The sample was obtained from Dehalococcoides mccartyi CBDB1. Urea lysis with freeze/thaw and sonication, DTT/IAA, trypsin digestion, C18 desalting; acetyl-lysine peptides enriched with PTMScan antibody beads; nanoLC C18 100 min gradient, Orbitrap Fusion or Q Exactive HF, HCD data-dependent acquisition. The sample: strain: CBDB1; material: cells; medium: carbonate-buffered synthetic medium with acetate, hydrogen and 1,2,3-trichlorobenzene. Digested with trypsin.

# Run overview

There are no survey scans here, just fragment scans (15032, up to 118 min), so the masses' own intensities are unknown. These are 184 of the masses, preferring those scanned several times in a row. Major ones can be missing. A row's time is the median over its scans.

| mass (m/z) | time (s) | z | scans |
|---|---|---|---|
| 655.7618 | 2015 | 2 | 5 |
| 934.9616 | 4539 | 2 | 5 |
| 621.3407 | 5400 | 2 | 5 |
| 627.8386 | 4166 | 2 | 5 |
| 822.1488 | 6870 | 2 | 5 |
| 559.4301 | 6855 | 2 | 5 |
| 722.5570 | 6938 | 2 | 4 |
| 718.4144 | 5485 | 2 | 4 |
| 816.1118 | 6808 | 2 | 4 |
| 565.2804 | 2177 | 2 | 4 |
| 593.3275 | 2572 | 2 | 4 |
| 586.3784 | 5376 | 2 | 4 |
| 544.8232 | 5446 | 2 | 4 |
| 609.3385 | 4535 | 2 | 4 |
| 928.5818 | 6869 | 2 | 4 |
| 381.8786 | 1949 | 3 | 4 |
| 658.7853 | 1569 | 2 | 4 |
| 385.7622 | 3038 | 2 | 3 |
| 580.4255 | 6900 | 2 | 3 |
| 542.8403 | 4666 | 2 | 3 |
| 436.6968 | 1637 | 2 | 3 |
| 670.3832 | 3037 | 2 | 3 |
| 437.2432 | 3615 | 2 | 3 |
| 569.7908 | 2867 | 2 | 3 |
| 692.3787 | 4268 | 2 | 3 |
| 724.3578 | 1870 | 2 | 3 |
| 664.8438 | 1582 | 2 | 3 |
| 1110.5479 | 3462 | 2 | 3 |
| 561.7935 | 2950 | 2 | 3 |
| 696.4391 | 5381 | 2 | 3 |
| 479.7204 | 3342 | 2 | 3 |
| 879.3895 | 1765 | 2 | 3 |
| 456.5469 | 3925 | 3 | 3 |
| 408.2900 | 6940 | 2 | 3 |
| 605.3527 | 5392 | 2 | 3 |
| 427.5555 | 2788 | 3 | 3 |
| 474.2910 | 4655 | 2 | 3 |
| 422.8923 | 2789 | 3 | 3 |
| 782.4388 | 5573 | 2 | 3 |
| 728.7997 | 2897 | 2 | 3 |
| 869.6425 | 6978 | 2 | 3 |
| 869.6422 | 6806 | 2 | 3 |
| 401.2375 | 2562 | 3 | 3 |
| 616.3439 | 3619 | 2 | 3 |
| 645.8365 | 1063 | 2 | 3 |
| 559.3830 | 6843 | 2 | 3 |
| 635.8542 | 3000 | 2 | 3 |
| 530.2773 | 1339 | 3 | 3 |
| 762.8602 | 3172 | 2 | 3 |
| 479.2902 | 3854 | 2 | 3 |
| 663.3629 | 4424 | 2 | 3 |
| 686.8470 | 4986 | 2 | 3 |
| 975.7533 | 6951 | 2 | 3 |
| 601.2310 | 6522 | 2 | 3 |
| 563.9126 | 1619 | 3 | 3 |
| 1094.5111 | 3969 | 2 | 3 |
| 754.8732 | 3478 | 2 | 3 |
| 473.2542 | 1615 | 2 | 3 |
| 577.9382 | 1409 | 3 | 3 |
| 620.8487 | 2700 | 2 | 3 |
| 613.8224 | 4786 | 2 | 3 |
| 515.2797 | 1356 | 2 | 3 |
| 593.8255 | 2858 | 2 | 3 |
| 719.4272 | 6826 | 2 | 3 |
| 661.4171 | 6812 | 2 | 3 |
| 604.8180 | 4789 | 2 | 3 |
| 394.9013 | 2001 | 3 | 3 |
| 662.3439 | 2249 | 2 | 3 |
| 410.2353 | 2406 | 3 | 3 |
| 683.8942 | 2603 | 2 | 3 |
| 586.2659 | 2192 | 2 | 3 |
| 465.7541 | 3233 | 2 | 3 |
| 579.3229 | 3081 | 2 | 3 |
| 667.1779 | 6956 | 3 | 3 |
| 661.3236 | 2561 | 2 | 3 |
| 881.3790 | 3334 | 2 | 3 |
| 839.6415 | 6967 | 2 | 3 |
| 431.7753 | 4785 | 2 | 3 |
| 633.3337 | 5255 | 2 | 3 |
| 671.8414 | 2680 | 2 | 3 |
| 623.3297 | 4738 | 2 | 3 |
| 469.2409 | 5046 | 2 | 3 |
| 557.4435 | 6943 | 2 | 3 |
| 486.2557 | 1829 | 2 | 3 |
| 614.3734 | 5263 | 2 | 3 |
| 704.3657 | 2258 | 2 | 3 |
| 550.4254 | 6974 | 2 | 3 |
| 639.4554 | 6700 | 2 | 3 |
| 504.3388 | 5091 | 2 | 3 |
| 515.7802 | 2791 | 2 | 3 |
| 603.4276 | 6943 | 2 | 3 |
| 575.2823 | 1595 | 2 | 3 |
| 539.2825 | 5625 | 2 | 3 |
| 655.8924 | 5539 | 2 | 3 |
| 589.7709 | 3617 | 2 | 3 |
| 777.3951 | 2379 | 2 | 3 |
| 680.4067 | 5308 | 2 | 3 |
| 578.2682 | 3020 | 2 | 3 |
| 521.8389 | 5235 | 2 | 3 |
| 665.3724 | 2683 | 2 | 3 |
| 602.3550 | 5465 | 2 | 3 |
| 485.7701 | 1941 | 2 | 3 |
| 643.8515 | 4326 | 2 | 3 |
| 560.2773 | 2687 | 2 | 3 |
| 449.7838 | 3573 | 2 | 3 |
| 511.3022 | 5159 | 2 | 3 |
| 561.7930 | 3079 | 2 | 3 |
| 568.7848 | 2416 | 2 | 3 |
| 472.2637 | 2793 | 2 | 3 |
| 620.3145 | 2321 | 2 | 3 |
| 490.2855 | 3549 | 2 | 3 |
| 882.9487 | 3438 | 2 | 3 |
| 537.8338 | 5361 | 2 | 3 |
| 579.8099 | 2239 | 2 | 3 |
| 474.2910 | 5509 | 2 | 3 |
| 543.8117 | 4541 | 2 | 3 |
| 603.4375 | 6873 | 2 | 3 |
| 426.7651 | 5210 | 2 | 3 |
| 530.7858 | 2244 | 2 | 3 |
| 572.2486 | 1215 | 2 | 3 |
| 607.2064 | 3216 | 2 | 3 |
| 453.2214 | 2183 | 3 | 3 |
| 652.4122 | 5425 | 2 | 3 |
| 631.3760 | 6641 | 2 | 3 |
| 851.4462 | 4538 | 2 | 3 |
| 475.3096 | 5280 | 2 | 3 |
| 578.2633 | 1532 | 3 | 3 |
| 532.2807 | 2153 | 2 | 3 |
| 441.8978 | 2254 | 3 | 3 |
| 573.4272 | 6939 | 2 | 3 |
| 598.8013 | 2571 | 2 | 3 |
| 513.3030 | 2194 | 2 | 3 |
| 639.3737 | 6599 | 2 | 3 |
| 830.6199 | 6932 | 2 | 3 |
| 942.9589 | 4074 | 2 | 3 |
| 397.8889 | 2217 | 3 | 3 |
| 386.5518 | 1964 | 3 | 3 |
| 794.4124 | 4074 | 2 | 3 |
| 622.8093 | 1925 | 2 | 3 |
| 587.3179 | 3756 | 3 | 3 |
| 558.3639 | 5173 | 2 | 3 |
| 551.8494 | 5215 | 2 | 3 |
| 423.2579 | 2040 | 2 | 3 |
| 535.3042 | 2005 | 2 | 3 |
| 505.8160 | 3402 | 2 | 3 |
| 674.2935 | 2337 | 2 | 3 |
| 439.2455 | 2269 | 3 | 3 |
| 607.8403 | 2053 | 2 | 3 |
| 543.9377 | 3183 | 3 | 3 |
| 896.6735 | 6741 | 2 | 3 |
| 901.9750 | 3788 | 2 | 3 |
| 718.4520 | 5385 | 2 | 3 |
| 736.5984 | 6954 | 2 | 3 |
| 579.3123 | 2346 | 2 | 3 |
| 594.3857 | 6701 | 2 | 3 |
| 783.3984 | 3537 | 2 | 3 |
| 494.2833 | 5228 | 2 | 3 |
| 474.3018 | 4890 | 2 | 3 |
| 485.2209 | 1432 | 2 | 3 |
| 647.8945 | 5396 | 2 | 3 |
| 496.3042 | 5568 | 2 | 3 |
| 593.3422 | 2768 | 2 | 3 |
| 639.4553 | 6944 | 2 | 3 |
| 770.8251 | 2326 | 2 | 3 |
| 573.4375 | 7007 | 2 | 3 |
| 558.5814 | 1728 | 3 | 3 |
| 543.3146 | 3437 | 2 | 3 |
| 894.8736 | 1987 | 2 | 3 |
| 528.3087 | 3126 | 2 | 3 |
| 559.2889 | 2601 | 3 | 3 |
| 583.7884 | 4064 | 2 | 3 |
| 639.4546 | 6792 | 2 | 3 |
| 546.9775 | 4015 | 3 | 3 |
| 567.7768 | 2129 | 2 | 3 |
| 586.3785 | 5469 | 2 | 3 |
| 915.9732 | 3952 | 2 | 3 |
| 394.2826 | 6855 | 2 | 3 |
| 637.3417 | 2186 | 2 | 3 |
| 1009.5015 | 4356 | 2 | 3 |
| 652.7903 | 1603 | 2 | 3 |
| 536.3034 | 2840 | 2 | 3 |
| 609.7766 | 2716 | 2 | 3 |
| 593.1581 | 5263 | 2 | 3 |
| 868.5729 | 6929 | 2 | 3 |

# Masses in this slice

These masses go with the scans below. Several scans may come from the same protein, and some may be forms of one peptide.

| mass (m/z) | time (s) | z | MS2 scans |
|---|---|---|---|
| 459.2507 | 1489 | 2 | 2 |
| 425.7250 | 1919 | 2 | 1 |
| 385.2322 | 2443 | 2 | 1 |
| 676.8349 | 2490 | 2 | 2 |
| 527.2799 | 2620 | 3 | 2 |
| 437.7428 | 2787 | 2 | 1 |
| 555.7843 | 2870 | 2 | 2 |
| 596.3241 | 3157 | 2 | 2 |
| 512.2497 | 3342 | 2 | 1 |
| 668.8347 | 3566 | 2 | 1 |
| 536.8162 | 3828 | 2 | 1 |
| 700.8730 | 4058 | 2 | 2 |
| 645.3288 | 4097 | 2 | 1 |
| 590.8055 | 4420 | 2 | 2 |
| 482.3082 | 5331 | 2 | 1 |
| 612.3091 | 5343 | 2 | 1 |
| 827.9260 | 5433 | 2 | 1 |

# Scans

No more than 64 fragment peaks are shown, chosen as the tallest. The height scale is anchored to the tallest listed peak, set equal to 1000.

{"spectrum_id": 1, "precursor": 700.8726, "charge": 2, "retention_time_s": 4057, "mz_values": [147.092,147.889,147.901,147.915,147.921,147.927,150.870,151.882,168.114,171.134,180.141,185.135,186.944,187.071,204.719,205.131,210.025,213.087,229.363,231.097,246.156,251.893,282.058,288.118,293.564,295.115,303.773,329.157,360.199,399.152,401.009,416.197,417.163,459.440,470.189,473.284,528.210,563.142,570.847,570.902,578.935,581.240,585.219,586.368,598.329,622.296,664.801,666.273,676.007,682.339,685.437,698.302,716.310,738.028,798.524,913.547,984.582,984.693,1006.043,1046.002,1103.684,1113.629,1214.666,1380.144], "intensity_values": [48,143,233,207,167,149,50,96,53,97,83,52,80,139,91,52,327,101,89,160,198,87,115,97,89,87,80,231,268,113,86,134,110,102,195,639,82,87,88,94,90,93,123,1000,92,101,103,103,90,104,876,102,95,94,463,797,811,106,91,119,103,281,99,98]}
Peak annotations: {"y2 +AR": 246.156, "y3 +N": 360.199, "y4 +L": 473.284, "y5 +L": 586.368, "y6 +V": 685.437, "y7 +L": 798.524, "y8 +D": 913.547, "y9 +A": 984.582, "y10 +E": 1113.629, "y11 +T": 1214.666, "b2 +GE": 187.071, "b3 +T": 288.118, "b4 +E": 417.163, "b7 +ADL": 716.310, "b4-H2O": 399.152, "b5-H2O": 470.189, "b6-H2O": 585.219, "b7-H2O": 698.302, "internal-ET-H2O": 213.087, "internal-ET": 231.097}
Peptide call: GETEADLVLLNAR
Probability correct: 99%
Alternatives: none

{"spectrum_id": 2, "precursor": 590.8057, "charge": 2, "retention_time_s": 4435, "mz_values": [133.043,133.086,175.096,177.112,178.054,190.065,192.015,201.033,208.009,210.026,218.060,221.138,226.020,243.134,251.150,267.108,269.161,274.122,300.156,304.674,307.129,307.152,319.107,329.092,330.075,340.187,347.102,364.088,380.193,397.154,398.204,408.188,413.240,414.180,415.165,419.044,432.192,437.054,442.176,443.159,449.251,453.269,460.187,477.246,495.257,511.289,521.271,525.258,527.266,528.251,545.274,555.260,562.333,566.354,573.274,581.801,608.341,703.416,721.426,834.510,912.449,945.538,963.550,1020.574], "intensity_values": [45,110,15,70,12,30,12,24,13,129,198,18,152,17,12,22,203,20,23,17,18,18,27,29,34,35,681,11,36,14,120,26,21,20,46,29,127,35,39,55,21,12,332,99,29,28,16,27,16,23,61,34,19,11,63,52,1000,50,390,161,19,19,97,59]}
Peak annotations: {"y2 +HL": 269.161, "y3 +E": 398.204, "y4 +I": 511.289, "y5 +P": 608.341, "y5²⁺": 304.674, "y6 +I": 721.426, "y7 +I": 834.510, "y8 +E": 963.550, "y9 +G": 1020.574, "b2 +C[+57.0215]G": 218.060, "b3 +E": 347.102, "b4 +I": 460.187, "b5 +I": 573.274, "b8 +PIE": 912.449, "b9²⁺ +H": 525.258, "y2-H2O": 251.150, "y3-H2O": 380.193, "y6-H2O": 703.416, "y8-H2O": 945.538, "b3-H2O": 329.092, "b4-H2O": 442.176, "b5-H2O": 555.260, "a1": 133.043, "a2": 190.065, "a3": 319.107, "a4": 432.192, "a5": 545.274, "p-H2O²⁺": 581.801, "internal-EI": 243.134, "internal-EH": 267.108, "internal-GEI": 300.156, "internal-PIE": 340.187, "internal-GEII": 413.240, "internal-EIIP": 453.269, "internal-PIEH": 477.246}
Peptide call: C[+57.0215]GEIIPIEHL
Probability correct: 99%
Alternatives: none

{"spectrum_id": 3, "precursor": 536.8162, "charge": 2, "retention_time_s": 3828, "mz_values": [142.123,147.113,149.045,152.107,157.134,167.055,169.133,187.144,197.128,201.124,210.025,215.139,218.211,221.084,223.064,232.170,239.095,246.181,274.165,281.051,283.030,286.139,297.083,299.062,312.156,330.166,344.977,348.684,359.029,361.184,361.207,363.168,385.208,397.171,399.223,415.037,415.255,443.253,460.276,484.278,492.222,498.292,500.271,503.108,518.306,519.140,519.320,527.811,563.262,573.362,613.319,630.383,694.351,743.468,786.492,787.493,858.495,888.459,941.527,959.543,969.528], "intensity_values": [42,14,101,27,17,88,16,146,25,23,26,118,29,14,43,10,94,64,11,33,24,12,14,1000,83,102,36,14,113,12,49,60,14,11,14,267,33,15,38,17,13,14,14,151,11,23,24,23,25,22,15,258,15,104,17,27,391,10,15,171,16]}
Peak annotations: {"y1 +K": 147.113, "y2 +V": 246.181, "y3 +D": 361.207, "y4 +V": 460.276, "y5 +L": 573.362, "y6 +G": 630.383, "y7 +L": 743.468, "y8 +D": 858.495, "y9 +T": 959.543, "b2 +LT": 215.139, "b3 +D": 330.166, "b4 +L": 443.253, "b5 +G": 500.271, "y9-H2O": 941.527, "b2-H2O": 197.128, "b3-H2O": 312.156, "a2": 187.144, "a4": 415.255, "p-H2O²⁺": 527.811, "internal-DLG": 286.139, "internal-GLVD": 385.208, "internal-DLGL": 399.223}
Peptide call: LTDLGLVDVK
Probability correct: 99%
Alternatives: none

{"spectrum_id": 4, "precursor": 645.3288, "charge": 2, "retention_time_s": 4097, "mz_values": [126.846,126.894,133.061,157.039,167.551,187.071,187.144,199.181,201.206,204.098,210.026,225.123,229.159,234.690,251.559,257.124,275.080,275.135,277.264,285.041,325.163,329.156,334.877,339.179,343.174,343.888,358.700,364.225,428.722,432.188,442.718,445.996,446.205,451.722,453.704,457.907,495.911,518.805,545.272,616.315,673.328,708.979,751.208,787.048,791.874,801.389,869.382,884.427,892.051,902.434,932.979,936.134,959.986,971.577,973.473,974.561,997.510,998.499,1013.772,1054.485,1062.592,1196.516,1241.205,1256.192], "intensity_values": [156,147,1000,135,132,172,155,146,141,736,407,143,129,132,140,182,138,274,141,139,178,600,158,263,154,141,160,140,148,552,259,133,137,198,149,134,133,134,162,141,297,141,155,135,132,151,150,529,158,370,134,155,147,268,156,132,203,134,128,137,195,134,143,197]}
Peak annotations: none
Peptide call: no reliable match

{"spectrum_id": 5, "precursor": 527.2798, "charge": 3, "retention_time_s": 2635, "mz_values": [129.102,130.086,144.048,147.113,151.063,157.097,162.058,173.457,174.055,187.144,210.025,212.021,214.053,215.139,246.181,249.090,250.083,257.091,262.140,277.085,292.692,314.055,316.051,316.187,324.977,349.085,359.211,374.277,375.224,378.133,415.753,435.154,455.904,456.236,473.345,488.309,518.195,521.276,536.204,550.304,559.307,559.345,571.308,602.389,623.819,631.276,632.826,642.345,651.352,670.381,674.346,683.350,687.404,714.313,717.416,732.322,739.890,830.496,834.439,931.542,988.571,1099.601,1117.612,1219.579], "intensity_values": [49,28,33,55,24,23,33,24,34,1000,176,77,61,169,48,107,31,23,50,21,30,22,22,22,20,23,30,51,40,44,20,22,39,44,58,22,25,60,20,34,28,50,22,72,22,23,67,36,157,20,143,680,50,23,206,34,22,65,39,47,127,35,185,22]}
Peak annotations: {"y1 +K": 147.113, "y2 +V": 246.181, "y3 +K": 374.277, "y4 +V": 473.345, "y5 +E": 602.389, "y6 +D": 717.416, "y6²⁺": 359.211, "y7 +L": 830.496, "y7²⁺": 415.753, "y8 +T": 931.542, "y9 +G": 988.571, "y10 +E": 1117.612, "y10²⁺": 559.307, "y11²⁺ +M[+15.9949]": 632.826, "y12²⁺ +T": 683.350, "y12³⁺": 455.904, "y13²⁺ +I": 739.890, "b2 +TI": 215.139, "b3 +T": 316.187, "y1-H2O": 129.102, "y1-NH3": 130.086, "y5-H2O²⁺": 292.692, "y10-H2O": 1099.601, "y10-H2O²⁺": 550.304, "y11-H2O²⁺": 623.819, "y12-CH4SO²⁺": 651.352, "y12-H2O²⁺": 674.346, "b6-H2O": 631.276, "b7-H2O": 732.322, "a2": 187.144, "p-H2O³⁺": 521.276, "internal-TM[+15.9949]": 249.090, "internal-M[+15.9949]E": 277.085, "internal-TM[+15.9949]E": 378.133, "internal-TM[+15.9949]EG": 435.154, "y12³⁺ isotope": 456.236}
Peptide call: TITM[+15.9949]EGTLDEVKVK
Probability correct: 99%
Alternatives: none

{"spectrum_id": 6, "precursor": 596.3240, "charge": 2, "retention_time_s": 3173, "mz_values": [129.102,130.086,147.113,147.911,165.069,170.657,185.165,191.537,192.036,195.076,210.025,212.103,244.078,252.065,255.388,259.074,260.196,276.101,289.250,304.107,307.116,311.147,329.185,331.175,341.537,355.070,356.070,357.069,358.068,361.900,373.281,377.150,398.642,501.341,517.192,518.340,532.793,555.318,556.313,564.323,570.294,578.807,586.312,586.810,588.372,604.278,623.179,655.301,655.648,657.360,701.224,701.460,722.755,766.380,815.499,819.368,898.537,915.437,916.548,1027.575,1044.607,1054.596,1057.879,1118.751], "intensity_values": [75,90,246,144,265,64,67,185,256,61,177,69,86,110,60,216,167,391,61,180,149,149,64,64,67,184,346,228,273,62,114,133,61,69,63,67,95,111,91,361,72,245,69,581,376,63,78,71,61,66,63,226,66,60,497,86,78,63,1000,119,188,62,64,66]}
Peak annotations: {"y1 +K": 147.113, "y2 +I": 260.196, "y3 +L": 373.281, "y4 +Q": 501.341, "y5 +S": 588.372, "y6 +L": 701.460, "y7 +N": 815.499, "y8 +T": 916.548, "y9 +Q": 1044.607, "b2 +M[+15.9949]Q": 276.101, "b3 +T": 377.150, "b5 +NL": 604.278, "b7 +SQ": 819.368, "y1-H2O": 129.102, "y1-NH3": 130.086, "y8-H2O": 898.537, "y9-NH3": 1027.575, "b2-CH4SO": 212.103, "b2-NH3": 259.074, "p-CH4SO²⁺": 564.323, "internal-TNL": 329.185}
Peptide call: M[+15.9949]QTNLSQLIK
Probability correct: 99%
Alternatives: none

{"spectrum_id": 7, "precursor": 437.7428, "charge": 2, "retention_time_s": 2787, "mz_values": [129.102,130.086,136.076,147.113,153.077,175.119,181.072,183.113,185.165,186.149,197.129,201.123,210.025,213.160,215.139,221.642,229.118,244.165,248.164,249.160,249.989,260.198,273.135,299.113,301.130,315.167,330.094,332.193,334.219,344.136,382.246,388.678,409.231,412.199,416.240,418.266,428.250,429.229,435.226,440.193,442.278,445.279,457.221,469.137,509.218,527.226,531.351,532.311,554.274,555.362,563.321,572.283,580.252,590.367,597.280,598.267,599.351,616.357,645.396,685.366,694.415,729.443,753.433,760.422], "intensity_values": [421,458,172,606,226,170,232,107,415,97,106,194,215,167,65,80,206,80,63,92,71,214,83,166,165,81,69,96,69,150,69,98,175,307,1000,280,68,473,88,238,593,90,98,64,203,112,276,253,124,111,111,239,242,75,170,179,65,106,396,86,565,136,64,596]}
Peak annotations: {"y1 +K": 147.113, "y2 +I": 260.198, "y4 +SA": 418.266, "y5 +L": 531.351, "y6 +Y": 694.415, "b1 +[+43.0058]-H": 181.072, "b2 +Y": 344.136, "b3 +L": 457.221, "y1-H2O": 129.102, "y1-NH3": 130.086, "y4-NH3²⁺": 201.123, "b5-H2O": 597.280, "a1": 153.077, "p-NH3²⁺": 429.229, "internal-YLSA": 435.226, "Imm-Y": 136.076}
Peptide call: [+43.0058]-HYLSAIK
Probability correct: 90%
Alternatives: none

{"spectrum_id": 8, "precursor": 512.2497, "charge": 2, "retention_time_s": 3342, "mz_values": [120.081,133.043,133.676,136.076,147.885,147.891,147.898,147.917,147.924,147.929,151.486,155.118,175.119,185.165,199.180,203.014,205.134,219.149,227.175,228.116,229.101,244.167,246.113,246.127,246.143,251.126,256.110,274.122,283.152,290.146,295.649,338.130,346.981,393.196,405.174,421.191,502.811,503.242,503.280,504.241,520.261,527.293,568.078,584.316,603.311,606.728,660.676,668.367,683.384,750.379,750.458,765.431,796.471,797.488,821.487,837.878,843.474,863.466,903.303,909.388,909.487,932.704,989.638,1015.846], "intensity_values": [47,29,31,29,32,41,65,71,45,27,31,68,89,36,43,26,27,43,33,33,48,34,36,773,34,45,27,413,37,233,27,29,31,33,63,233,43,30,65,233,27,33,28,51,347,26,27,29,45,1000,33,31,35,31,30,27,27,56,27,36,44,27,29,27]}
Peak annotations: {"y1 +R": 175.119, "y2 +D": 290.146, "y3 +D": 405.174, "y4 +V": 504.241, "y5 +V": 603.311, "y6 +F": 750.379, "y7 +L": 863.466, "b2 +C[+57.0215]L": 274.122, "b3 +F": 421.191, "b4 +V": 520.261, "b2-H2O": 256.110, "a1": 133.043, "a2": 246.127, "a3": 393.196, "p-H2O²⁺": 503.242, "Imm-F": 120.081}
Peptide call: C[+57.0215]LFVVDDR
Probability correct: 65%
Alternatives: C[+57.0215]IFVVDDR [35%]

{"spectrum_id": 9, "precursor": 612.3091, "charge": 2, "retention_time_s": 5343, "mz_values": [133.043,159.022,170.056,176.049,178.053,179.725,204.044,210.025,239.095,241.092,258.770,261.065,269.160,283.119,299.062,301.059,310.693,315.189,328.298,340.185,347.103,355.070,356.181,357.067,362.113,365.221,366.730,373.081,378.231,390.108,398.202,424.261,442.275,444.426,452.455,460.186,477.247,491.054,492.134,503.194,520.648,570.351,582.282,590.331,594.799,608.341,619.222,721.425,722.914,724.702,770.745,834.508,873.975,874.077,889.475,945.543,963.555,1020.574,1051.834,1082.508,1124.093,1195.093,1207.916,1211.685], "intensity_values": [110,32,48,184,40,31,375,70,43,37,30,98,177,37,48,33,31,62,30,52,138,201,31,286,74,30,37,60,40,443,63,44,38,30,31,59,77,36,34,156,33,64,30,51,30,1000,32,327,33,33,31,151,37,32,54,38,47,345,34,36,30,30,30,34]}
Compared with scan 2, this peptide measures about 43.01 Da heavier. The peaks in common include scan 2's y2, y3, y5, y6, y7, y8 and y9. Shifted by that mass: that scan's b2 to 261.065, b3 to 390.108, b4 to 503.194.
Peak annotations: {"y2 +HL": 269.160, "y3 +E": 398.202, "y5 +PI": 608.341, "y6 +I": 721.425, "y7 +I": 834.508, "y8 +E": 963.555, "y9 +G": 1020.574, "b1 +[+43.0058]-C[+57.0215]": 204.044, "b2 +G": 261.065, "b3 +E": 390.108, "b4 +I": 503.194, "y5-H2O": 590.331, "y8-H2O": 945.543, "a1": 176.049, "a3": 362.113, "internal-PIE": 340.185, "internal-PIEH": 477.247, "Imm-C(cam)": 133.043}
Peptide call: [+43.0058]-C[+57.0215]GEIIPIEHL
Probability correct: 90%
Alternatives: none

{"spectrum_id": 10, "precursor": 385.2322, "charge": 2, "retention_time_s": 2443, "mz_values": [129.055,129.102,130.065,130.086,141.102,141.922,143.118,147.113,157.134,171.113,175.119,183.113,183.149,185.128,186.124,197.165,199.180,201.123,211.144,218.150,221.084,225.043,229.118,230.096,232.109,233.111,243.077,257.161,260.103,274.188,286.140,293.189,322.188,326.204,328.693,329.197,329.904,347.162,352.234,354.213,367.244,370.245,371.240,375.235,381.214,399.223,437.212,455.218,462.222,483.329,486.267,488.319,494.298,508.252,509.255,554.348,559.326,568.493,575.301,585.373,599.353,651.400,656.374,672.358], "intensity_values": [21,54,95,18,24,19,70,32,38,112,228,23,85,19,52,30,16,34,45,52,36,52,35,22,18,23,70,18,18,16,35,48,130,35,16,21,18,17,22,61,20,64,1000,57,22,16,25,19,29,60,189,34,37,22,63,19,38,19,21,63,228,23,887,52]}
Peak annotations: {"y1 +R": 175.119, "y2 +V": 274.188, "y3 +P": 371.240, "y4 +D": 486.267, "y5 +L": 599.353, "y6 +G": 656.374, "y6²⁺": 328.693, "b2 +LG": 171.113, "b4 +LD": 399.223, "y2-NH3": 257.161, "y3-NH3": 354.213, "b4-H2O": 381.214, "a2": 143.118, "internal-LD-CO": 201.123, "internal-LD": 229.118, "internal-GLD": 286.140}
Peptide call: LGLDPVR
Probability correct: 99%
Alternatives: none

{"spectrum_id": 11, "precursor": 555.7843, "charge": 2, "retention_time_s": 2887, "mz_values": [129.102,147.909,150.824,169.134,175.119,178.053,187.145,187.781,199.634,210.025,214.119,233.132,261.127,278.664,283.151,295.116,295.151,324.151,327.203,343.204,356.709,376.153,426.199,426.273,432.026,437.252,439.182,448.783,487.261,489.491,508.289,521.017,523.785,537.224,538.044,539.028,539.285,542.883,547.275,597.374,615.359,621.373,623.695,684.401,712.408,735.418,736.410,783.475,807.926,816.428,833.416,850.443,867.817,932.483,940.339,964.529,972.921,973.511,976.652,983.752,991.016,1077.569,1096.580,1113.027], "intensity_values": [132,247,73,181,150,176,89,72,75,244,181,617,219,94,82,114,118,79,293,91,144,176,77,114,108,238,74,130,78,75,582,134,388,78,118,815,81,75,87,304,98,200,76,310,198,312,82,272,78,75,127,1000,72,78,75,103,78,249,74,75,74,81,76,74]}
Peak annotations: {"y1 +R": 175.119, "y3 +YV": 437.252, "y4 +A": 508.289, "y5 +I": 621.373, "y6 +N": 735.418, "y7 +D": 850.443, "b2 +M[+15.9949]L": 261.127, "b3 +D": 376.153, "y7-NH3": 833.416, "b4-CH4SO": 426.199, "b5-CH4SO": 539.285, "a2": 233.132, "p-CH4SO²⁺": 523.785, "p-NH3²⁺": 547.275}
Peptide call: M[+15.9949]LDNIAYVR
Probability correct: 99%
Alternatives: none

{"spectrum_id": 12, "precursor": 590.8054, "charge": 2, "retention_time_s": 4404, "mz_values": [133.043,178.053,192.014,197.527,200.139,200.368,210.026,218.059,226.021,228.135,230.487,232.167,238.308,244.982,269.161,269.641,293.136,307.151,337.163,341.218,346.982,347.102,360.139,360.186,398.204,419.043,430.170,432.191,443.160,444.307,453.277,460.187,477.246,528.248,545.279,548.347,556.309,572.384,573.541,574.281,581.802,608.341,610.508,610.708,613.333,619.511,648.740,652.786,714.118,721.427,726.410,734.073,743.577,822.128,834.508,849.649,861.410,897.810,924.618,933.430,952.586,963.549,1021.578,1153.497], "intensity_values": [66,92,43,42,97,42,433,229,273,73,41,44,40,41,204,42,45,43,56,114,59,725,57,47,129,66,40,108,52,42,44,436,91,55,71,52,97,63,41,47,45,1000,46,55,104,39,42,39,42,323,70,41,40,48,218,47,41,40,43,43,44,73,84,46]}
The same precursor as scan 2. Recurring here: that scan's b3, b4, y2, y3, y5, y6, y7 and y8.
Peak annotations: {"y2 +HL": 269.161, "y3 +E": 398.204, "y5 +PI": 608.341, "y6 +I": 721.427, "y7 +I": 834.508, "y8 +E": 963.549, "b2 +C[+57.0215]G": 218.059, "b3 +E": 347.102, "b4 +I": 460.187, "a1": 133.043, "a4": 432.191, "p-H2O²⁺": 581.802, "internal-PIEH": 477.246}
Peptide call: C[+57.0215]GEIIPIEHL
Probability correct: 99%
Alternatives: none

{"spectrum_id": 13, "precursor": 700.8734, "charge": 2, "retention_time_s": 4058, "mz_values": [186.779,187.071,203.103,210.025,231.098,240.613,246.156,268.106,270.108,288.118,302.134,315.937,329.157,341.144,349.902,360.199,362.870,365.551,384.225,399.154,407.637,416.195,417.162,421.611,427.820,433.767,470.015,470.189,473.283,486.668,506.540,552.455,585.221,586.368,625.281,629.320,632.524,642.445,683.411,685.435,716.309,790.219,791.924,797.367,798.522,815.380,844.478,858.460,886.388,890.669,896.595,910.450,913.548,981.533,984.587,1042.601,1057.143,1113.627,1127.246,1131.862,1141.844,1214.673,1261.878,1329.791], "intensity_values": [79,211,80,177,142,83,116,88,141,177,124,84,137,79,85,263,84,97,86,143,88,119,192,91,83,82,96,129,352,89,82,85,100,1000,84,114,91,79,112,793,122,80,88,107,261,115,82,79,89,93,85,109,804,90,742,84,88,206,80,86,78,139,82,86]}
Same precursor as scan 1 and at about the same time. The peaks in common include scan 1's y4, y5, y6, y7, y8, y9, y10 and y11.
Peak annotations: {"y2 +AR": 246.156, "y3 +N": 360.199, "y4 +L": 473.283, "y5 +L": 586.368, "y6 +V": 685.435, "y7 +L": 798.522, "y8 +D": 913.548, "y9 +A": 984.587, "y10 +E": 1113.627, "y11 +T": 1214.673, "b2 +GE": 187.071, "b3 +T": 288.118, "b4 +E": 417.162, "b7 +ADL": 716.309, "b8 +V": 815.380, "b3-H2O": 270.108, "b4-H2O": 399.154, "b5-H2O": 470.189, "b6-H2O": 585.221, "b8-H2O": 797.367, "b9-H2O": 910.450, "internal-ET-CO": 203.103, "internal-ET": 231.098, "internal-TEA": 302.134}
Peptide call: GETEADLVLLNAR
Probability correct: 99%
Alternatives: none

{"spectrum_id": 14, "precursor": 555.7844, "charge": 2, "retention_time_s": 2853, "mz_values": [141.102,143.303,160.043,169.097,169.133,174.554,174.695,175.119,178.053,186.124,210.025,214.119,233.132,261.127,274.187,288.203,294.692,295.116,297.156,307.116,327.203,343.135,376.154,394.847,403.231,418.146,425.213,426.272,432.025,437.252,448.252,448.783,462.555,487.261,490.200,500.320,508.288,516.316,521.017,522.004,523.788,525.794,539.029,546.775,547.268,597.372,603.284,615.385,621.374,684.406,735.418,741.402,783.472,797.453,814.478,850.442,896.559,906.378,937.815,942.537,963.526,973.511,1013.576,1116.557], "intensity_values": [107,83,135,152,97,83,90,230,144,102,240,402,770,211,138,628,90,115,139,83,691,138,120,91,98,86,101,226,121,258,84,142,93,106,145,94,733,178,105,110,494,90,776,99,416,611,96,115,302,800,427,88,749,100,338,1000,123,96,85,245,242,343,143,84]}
Same precursor as scan 11. The peaks in common include scan 11's b2, b3, y1, y3, y4, y5, y6 and y7.
Peak annotations: {"y1 +R": 175.119, "y2 +V": 274.187, "y3 +Y": 437.252, "y4 +A": 508.288, "y5 +I": 621.374, "y6 +N": 735.418, "y7 +D": 850.442, "y8 +L": 963.526, "b2 +M[+15.9949]L": 261.127, "b3 +D": 376.154, "b4 +N": 490.200, "b5 +I": 603.284, "a2": 233.132, "p-CH4SO²⁺": 523.788, "p-H2O²⁺": 546.775, "p-NH3²⁺": 547.268}
Peptide call: M[+15.9949]LDNIAYVR
Probability correct: 99%
Alternatives: none

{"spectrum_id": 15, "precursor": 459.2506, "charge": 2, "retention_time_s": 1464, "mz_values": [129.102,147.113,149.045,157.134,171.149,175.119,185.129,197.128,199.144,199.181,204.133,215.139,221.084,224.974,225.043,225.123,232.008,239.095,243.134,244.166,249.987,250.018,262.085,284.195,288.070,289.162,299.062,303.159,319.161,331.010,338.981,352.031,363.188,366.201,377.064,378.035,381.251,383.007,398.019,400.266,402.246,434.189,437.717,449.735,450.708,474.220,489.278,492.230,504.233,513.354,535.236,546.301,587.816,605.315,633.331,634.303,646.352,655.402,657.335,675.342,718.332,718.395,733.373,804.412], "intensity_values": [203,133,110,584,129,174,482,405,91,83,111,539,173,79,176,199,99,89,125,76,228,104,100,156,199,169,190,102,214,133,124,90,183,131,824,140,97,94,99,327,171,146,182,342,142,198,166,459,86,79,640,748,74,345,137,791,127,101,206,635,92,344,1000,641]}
Peak annotations: {"y1 +K": 147.113, "y2 +G": 204.133, "y3 +D": 319.161, "y4 +D": 434.189, "y5 +T": 535.236, "y6 +V": 634.303, "y7 +V": 733.373, "y8 +A": 804.412, "b2 +IA": 185.129, "b3 +V": 284.195, "y1-H2O": 129.102, "a2": 157.134}
Peptide call: IAVVTDDGK
Probability correct: 99%
Alternatives: none

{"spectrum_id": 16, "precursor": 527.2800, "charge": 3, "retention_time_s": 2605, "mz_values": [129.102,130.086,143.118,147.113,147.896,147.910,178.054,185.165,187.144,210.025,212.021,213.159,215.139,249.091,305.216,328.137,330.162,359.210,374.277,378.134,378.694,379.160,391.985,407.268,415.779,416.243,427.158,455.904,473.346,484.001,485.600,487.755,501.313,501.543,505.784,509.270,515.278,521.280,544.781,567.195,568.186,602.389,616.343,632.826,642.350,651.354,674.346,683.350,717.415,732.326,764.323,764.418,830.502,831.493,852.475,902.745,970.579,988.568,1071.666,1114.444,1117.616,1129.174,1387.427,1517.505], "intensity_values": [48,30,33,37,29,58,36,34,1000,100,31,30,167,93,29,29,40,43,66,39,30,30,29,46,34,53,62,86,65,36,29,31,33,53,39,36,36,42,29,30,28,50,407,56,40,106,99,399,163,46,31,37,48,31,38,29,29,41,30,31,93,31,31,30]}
Same precursor as scan 5. Shared peaks include that scan's y6, y6²⁺, y7, y9, y10, y11²⁺, y12²⁺ and y12³⁺.
Peak annotations: {"y1 +K": 147.113, "y3 +KV": 374.277, "y4 +V": 473.346, "y5 +E": 602.389, "y6 +D": 717.415, "y6²⁺": 359.210, "y7 +L": 830.502, "y9 +GT": 988.568, "y10 +E": 1117.616, "y11²⁺ +M[+15.9949]": 632.826, "y12²⁺ +T": 683.350, "y12³⁺": 455.904, "b2 +TI": 215.139, "y1-H2O": 129.102, "y1-NH3": 130.086, "y12-CH4SO²⁺": 651.354, "y12-H2O²⁺": 674.346, "b7-H2O": 732.326, "a2": 187.144, "p-H2O³⁺": 521.280, "internal-TM[+15.9949]": 249.091, "internal-TM[+15.9949]E": 378.134}
Peptide call: TITM[+15.9949]EGTLDEVKVK
Probability correct: 99%
Alternatives: none

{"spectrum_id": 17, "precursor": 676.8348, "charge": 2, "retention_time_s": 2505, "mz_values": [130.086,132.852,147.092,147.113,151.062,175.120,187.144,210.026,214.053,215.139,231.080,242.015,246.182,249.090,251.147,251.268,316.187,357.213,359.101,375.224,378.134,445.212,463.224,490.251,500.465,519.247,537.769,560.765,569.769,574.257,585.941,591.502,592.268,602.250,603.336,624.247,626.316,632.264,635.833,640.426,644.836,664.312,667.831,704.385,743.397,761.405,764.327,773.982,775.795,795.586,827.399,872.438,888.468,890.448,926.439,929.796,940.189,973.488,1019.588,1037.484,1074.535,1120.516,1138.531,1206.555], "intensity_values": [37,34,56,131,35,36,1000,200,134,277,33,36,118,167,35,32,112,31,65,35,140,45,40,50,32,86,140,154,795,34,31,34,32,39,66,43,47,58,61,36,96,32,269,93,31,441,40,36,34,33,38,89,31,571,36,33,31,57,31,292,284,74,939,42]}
Compared with scan 5, the neutral mass is about 227.16 Da lighter. Recurring here: that scan's b2, b3, y1 and y2. Shifted by that mass: that scan's y5 to 375.224 (y3 here), y6 to 490.251 (y4 here), y7 to 603.336 (y5 here), y8 to 704.385 (y6 here), y9 to 761.405 (y7 here).
Peak annotations: {"y1 +K": 147.113, "y2 +V": 246.182, "y3 +E": 375.224, "y4 +D": 490.251, "y5 +L": 603.336, "y6 +T": 704.385, "y7 +G": 761.405, "y8 +E": 890.448, "y9 +M[+15.9949]": 1037.484, "y9²⁺": 519.247, "y10 +T": 1138.531, "y10²⁺": 569.769, "y11²⁺ +I": 626.316, "b2 +TI": 215.139, "b3 +T": 316.187, "b4 +M[+15.9949]": 463.224, "b5 +E": 592.268, "b11": 1206.555, "y1-NH3": 130.086, "y3-H2O": 357.213, "y7-H2O": 743.397, "y8-H2O": 872.438, "y9-CH4SO": 973.488, "y10-CH4SO": 1074.535, "y10-H2O": 1120.516, "y10-CH4SO²⁺": 537.769, "y10-H2O²⁺": 560.765, "b4-H2O": 445.212, "b5-H2O": 574.257, "a2": 187.144, "p-CH4SO²⁺": 644.836, "p-H2O²⁺": 667.831, "internal-TM[+15.9949]-H2O": 231.080, "internal-TM[+15.9949]": 249.090, "internal-TM[+15.9949]E": 378.134}
Peptide call: TITM[+15.9949]EGTLDEVK
Probability correct: 99%
Alternatives: none

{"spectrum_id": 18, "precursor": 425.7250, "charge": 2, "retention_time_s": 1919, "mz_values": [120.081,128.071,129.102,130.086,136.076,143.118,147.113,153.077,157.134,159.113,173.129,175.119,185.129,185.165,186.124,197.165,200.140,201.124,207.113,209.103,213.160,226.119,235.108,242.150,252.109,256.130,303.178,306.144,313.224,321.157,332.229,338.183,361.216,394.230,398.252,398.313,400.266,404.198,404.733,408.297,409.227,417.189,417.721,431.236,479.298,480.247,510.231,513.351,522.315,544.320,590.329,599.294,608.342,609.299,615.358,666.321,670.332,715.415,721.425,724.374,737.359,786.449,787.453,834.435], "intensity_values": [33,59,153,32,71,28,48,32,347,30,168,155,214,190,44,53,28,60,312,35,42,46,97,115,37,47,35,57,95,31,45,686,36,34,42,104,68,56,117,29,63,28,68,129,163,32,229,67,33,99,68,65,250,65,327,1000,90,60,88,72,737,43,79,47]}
Peak annotations: {"y1 +R": 175.119, "y2 +Y": 338.183, "y4 +GD": 510.231, "y5 +V": 609.299, "y6 +G": 666.321, "y7 +A": 737.359, "b2 +IA": 185.129, "b3 +G": 242.150, "y2-NH3": 321.157, "a2": 157.134, "Imm-Y": 136.076}
Peptide call: IAGVGDYR
Probability correct: 99%
Alternatives: none
Probably mixed in: SFAIQAGR/2 at m/z 425.23, with b2 235.108, y3 303.178, b3 306.144, y4 431.236, y5 544.320, y6 615.358

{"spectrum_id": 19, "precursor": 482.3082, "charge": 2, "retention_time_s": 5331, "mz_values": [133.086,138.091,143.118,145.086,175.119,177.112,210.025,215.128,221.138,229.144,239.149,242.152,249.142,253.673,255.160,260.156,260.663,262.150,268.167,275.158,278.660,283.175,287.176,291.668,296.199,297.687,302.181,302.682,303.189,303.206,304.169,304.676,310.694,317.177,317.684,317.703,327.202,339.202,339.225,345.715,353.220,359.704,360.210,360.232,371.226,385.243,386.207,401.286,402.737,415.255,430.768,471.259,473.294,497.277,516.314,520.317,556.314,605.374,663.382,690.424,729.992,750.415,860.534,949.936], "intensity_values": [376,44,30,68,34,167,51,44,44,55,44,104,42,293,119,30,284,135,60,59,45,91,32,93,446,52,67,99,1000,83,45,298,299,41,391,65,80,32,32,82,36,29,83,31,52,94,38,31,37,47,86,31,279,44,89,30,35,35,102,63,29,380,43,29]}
Peak annotations: none
Peptide call: none found

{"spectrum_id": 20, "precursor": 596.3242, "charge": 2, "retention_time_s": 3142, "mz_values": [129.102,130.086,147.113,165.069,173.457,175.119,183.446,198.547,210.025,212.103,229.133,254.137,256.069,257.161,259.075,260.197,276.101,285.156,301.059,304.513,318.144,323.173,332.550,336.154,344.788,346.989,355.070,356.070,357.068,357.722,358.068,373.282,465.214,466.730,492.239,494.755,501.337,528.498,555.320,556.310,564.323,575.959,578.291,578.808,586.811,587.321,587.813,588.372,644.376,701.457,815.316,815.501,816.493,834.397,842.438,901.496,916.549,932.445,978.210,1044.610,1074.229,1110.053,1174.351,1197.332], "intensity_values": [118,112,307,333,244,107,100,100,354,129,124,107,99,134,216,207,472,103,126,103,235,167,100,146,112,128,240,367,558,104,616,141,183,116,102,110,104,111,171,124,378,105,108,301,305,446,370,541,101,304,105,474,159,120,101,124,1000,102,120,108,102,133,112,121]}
Same precursor as scan 6. The peaks in common include scan 6's y2, y3, y4, y5, y6, y7, y8 and y9.
Peak annotations: {"y1 +K": 147.113, "y2 +I": 260.197, "y3 +L": 373.282, "y4 +Q": 501.337, "y5 +S": 588.372, "y6 +L": 701.457, "y7 +N": 815.501, "y8 +T": 916.549, "y9 +Q": 1044.610, "b2 +M[+15.9949]Q": 276.101, "b8": 932.445, "y1-H2O": 129.102, "y1-NH3": 130.086, "b2-CH4SO": 212.103, "b2-NH3": 259.075, "p-CH4SO²⁺": 564.323, "p-H2O²⁺": 587.321, "p-NH3²⁺": 587.813}
Peptide call: M[+15.9949]QTNLSQLIK
Probability correct: 99%
Alternatives: none

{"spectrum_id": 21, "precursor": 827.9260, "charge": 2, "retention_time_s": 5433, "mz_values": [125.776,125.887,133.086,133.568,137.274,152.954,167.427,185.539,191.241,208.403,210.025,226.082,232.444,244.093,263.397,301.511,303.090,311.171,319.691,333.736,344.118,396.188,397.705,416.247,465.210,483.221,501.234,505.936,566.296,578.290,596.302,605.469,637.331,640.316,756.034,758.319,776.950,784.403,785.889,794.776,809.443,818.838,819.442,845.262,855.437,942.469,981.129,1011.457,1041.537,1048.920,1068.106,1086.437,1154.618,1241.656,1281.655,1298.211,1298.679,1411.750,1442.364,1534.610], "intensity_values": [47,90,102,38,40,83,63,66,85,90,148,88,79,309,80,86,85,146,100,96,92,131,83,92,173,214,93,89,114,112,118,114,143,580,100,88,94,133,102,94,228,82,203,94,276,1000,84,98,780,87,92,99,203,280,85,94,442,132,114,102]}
Peak annotations: {"y5": 566.296, "y6 +A": 637.331, "y7 +F": 784.403, "y8 +A": 855.437, "y9 +S": 942.469, "y10 +V": 1041.537, "y11 +I": 1154.618, "y12 +S": 1241.656, "y13 +G": 1298.679, "y14 +I": 1411.750, "b2 +EN": 244.093, "b5 +IGS": 501.234, "y13-NH3": 1281.655, "b2-H2O": 226.082, "b4-H2O": 396.188, "b5-H2O": 483.221, "b6-H2O": 596.302}
Peptide call: ENIGSIVSAFATNGFK
Probability correct: 99%
Alternatives: none

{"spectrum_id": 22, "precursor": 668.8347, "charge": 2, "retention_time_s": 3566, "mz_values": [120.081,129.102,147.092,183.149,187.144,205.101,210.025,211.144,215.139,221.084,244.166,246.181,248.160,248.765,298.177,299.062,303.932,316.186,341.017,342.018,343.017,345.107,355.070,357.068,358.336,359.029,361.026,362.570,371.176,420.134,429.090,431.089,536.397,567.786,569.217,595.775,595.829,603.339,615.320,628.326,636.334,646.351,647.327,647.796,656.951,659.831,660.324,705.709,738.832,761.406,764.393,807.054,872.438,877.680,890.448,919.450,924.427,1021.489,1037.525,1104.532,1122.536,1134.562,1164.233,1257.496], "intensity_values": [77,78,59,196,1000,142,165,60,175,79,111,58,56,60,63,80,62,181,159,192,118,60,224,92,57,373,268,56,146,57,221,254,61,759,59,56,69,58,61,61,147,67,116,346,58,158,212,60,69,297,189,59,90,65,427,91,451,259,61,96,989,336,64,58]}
Against scan 17, this peptide measures about 16.00 Da lighter. Recurring here: that scan's b2, b3, y2, y5, y7 and y8. Shifted by that mass: that scan's y9 to 1021.489, y10 to 1122.536.
Peak annotations: {"y2 +VK": 246.181, "y5 +LDE": 603.339, "y7 +GT": 761.406, "y8 +E": 890.448, "y9 +M": 1021.489, "y10 +T": 1122.536, "b2 +TI": 215.139, "b3 +T": 316.186, "y1-H2O": 129.102, "y8-H2O": 872.438, "y10-H2O": 1104.532, "b3-H2O": 298.177, "a2": 187.144, "p-H2O²⁺": 659.831, "p-NH3²⁺": 660.324}
Peptide call: TITMEGTLDEVK
Probability correct: 99%
Alternatives: none

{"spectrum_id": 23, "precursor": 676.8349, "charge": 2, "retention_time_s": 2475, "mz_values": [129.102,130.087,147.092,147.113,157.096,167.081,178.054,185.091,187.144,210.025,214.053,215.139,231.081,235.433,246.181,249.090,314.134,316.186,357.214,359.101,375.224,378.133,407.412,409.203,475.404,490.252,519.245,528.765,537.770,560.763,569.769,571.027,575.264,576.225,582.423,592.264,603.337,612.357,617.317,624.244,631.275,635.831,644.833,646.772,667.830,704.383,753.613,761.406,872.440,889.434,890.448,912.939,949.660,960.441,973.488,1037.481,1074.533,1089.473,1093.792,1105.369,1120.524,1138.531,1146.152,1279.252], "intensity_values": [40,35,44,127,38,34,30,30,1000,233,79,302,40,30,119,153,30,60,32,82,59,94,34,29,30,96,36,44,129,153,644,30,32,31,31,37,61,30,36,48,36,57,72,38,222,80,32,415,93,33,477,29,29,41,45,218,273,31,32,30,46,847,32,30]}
Same precursor as scan 17. Recurring here: that scan's y5, y6, y7, y8, y9, y9²⁺, y10 and y10²⁺.
Peak annotations: {"y1 +K": 147.113, "y2 +V": 246.181, "y3 +E": 375.224, "y4 +D": 490.252, "y5 +L": 603.337, "y6 +T": 704.383, "y7 +G": 761.406, "y8 +E": 890.448, "y9 +M[+15.9949]": 1037.481, "y9²⁺": 519.245, "y10 +T": 1138.531, "y10²⁺": 569.769, "b2 +TI": 215.139, "b3 +T": 316.186, "b5 +M[+15.9949]E": 592.264, "y1-H2O": 129.102, "y1-NH3": 130.087, "y3-H2O": 357.214, "y8-H2O": 872.440, "y9-CH4SO": 973.488, "y10-CH4SO": 1074.533, "y10-H2O": 1120.524, "y10-CH4SO²⁺": 537.770, "y10-H2O²⁺": 560.763, "b6-H2O": 631.275, "b9-H2O": 960.441, "b10-H2O": 1089.473, "a2": 187.144, "p-CH4SO²⁺": 644.833, "p-H2O²⁺": 667.830, "internal-TM[+15.9949]-H2O": 231.081, "internal-TM[+15.9949]": 249.090, "internal-TM[+15.9949]E": 378.133}
Peptide call: TITM[+15.9949]EGTLDEVK
Probability correct: 99%
Alternatives: none

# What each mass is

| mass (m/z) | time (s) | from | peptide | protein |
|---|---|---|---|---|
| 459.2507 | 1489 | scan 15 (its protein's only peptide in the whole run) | IAVVTDDGK | Nitrogenase iron-molybdenum cofactor maturation domain protein (A0A916KNH1) (rests on one peptide) |
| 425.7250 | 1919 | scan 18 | IAGVGDYR | ade |
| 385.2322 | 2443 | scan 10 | LGLDPVR | ade |
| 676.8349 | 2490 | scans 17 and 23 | TITM[+15.9949]EGTLDEVK | Conserved domain protein (A0A916KMN0) |
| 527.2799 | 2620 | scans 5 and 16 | TITM[+15.9949]EGTLDEVKVK | Conserved domain protein (A0A916KMN0) |
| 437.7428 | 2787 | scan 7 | [+43.0058]-HYLSAIK | Conserved domain protein (A0A916KMN0) |
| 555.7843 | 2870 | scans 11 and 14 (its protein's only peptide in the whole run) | M[+15.9949]LDNIAYVR | nrdR (rests on one peptide) |
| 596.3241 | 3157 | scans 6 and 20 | M[+15.9949]QTNLSQLIK | ade |
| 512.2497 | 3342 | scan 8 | C[+57.0215]LFVVDDR (I or L uncertain) | ade |
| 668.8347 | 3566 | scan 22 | TITMEGTLDEVK | Conserved domain protein (A0A916KMN0) |
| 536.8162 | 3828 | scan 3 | LTDLGLVDVK | ade |
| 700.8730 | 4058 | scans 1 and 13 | GETEADLVLLNAR | ade |
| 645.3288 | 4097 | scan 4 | not assigned | - |
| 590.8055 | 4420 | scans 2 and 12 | C[+57.0215]GEIIPIEHL | Conserved domain protein (A0A916KMN0) |
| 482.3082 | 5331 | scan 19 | not assigned | - |
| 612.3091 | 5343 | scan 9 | [+43.0058]-C[+57.0215]GEIIPIEHL | Conserved domain protein (A0A916KMN0) |
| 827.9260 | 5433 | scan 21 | ENIGSIVSAFATNGFK | Conserved domain protein (A0A916KMN0) |

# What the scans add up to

- Scans 1, 3, 6, 8, 10, 13, 18 and 20: 6 peptides of Adenine deaminase (ade, Q3ZXH1). These scans cover residues 1-10, 14-26, 47-54, 263-270, 291-297 and 553-562 of its 571 residues.
- Scans 2, 5, 7, 9, 12, 16, 17, 21, 22 and 23: 5 peptides of Conserved domain protein (cbdbA1021, A0A916KMN0). These scans cover residues 20-33, 40-55, 61-67 and 71-80 of its 80 residues.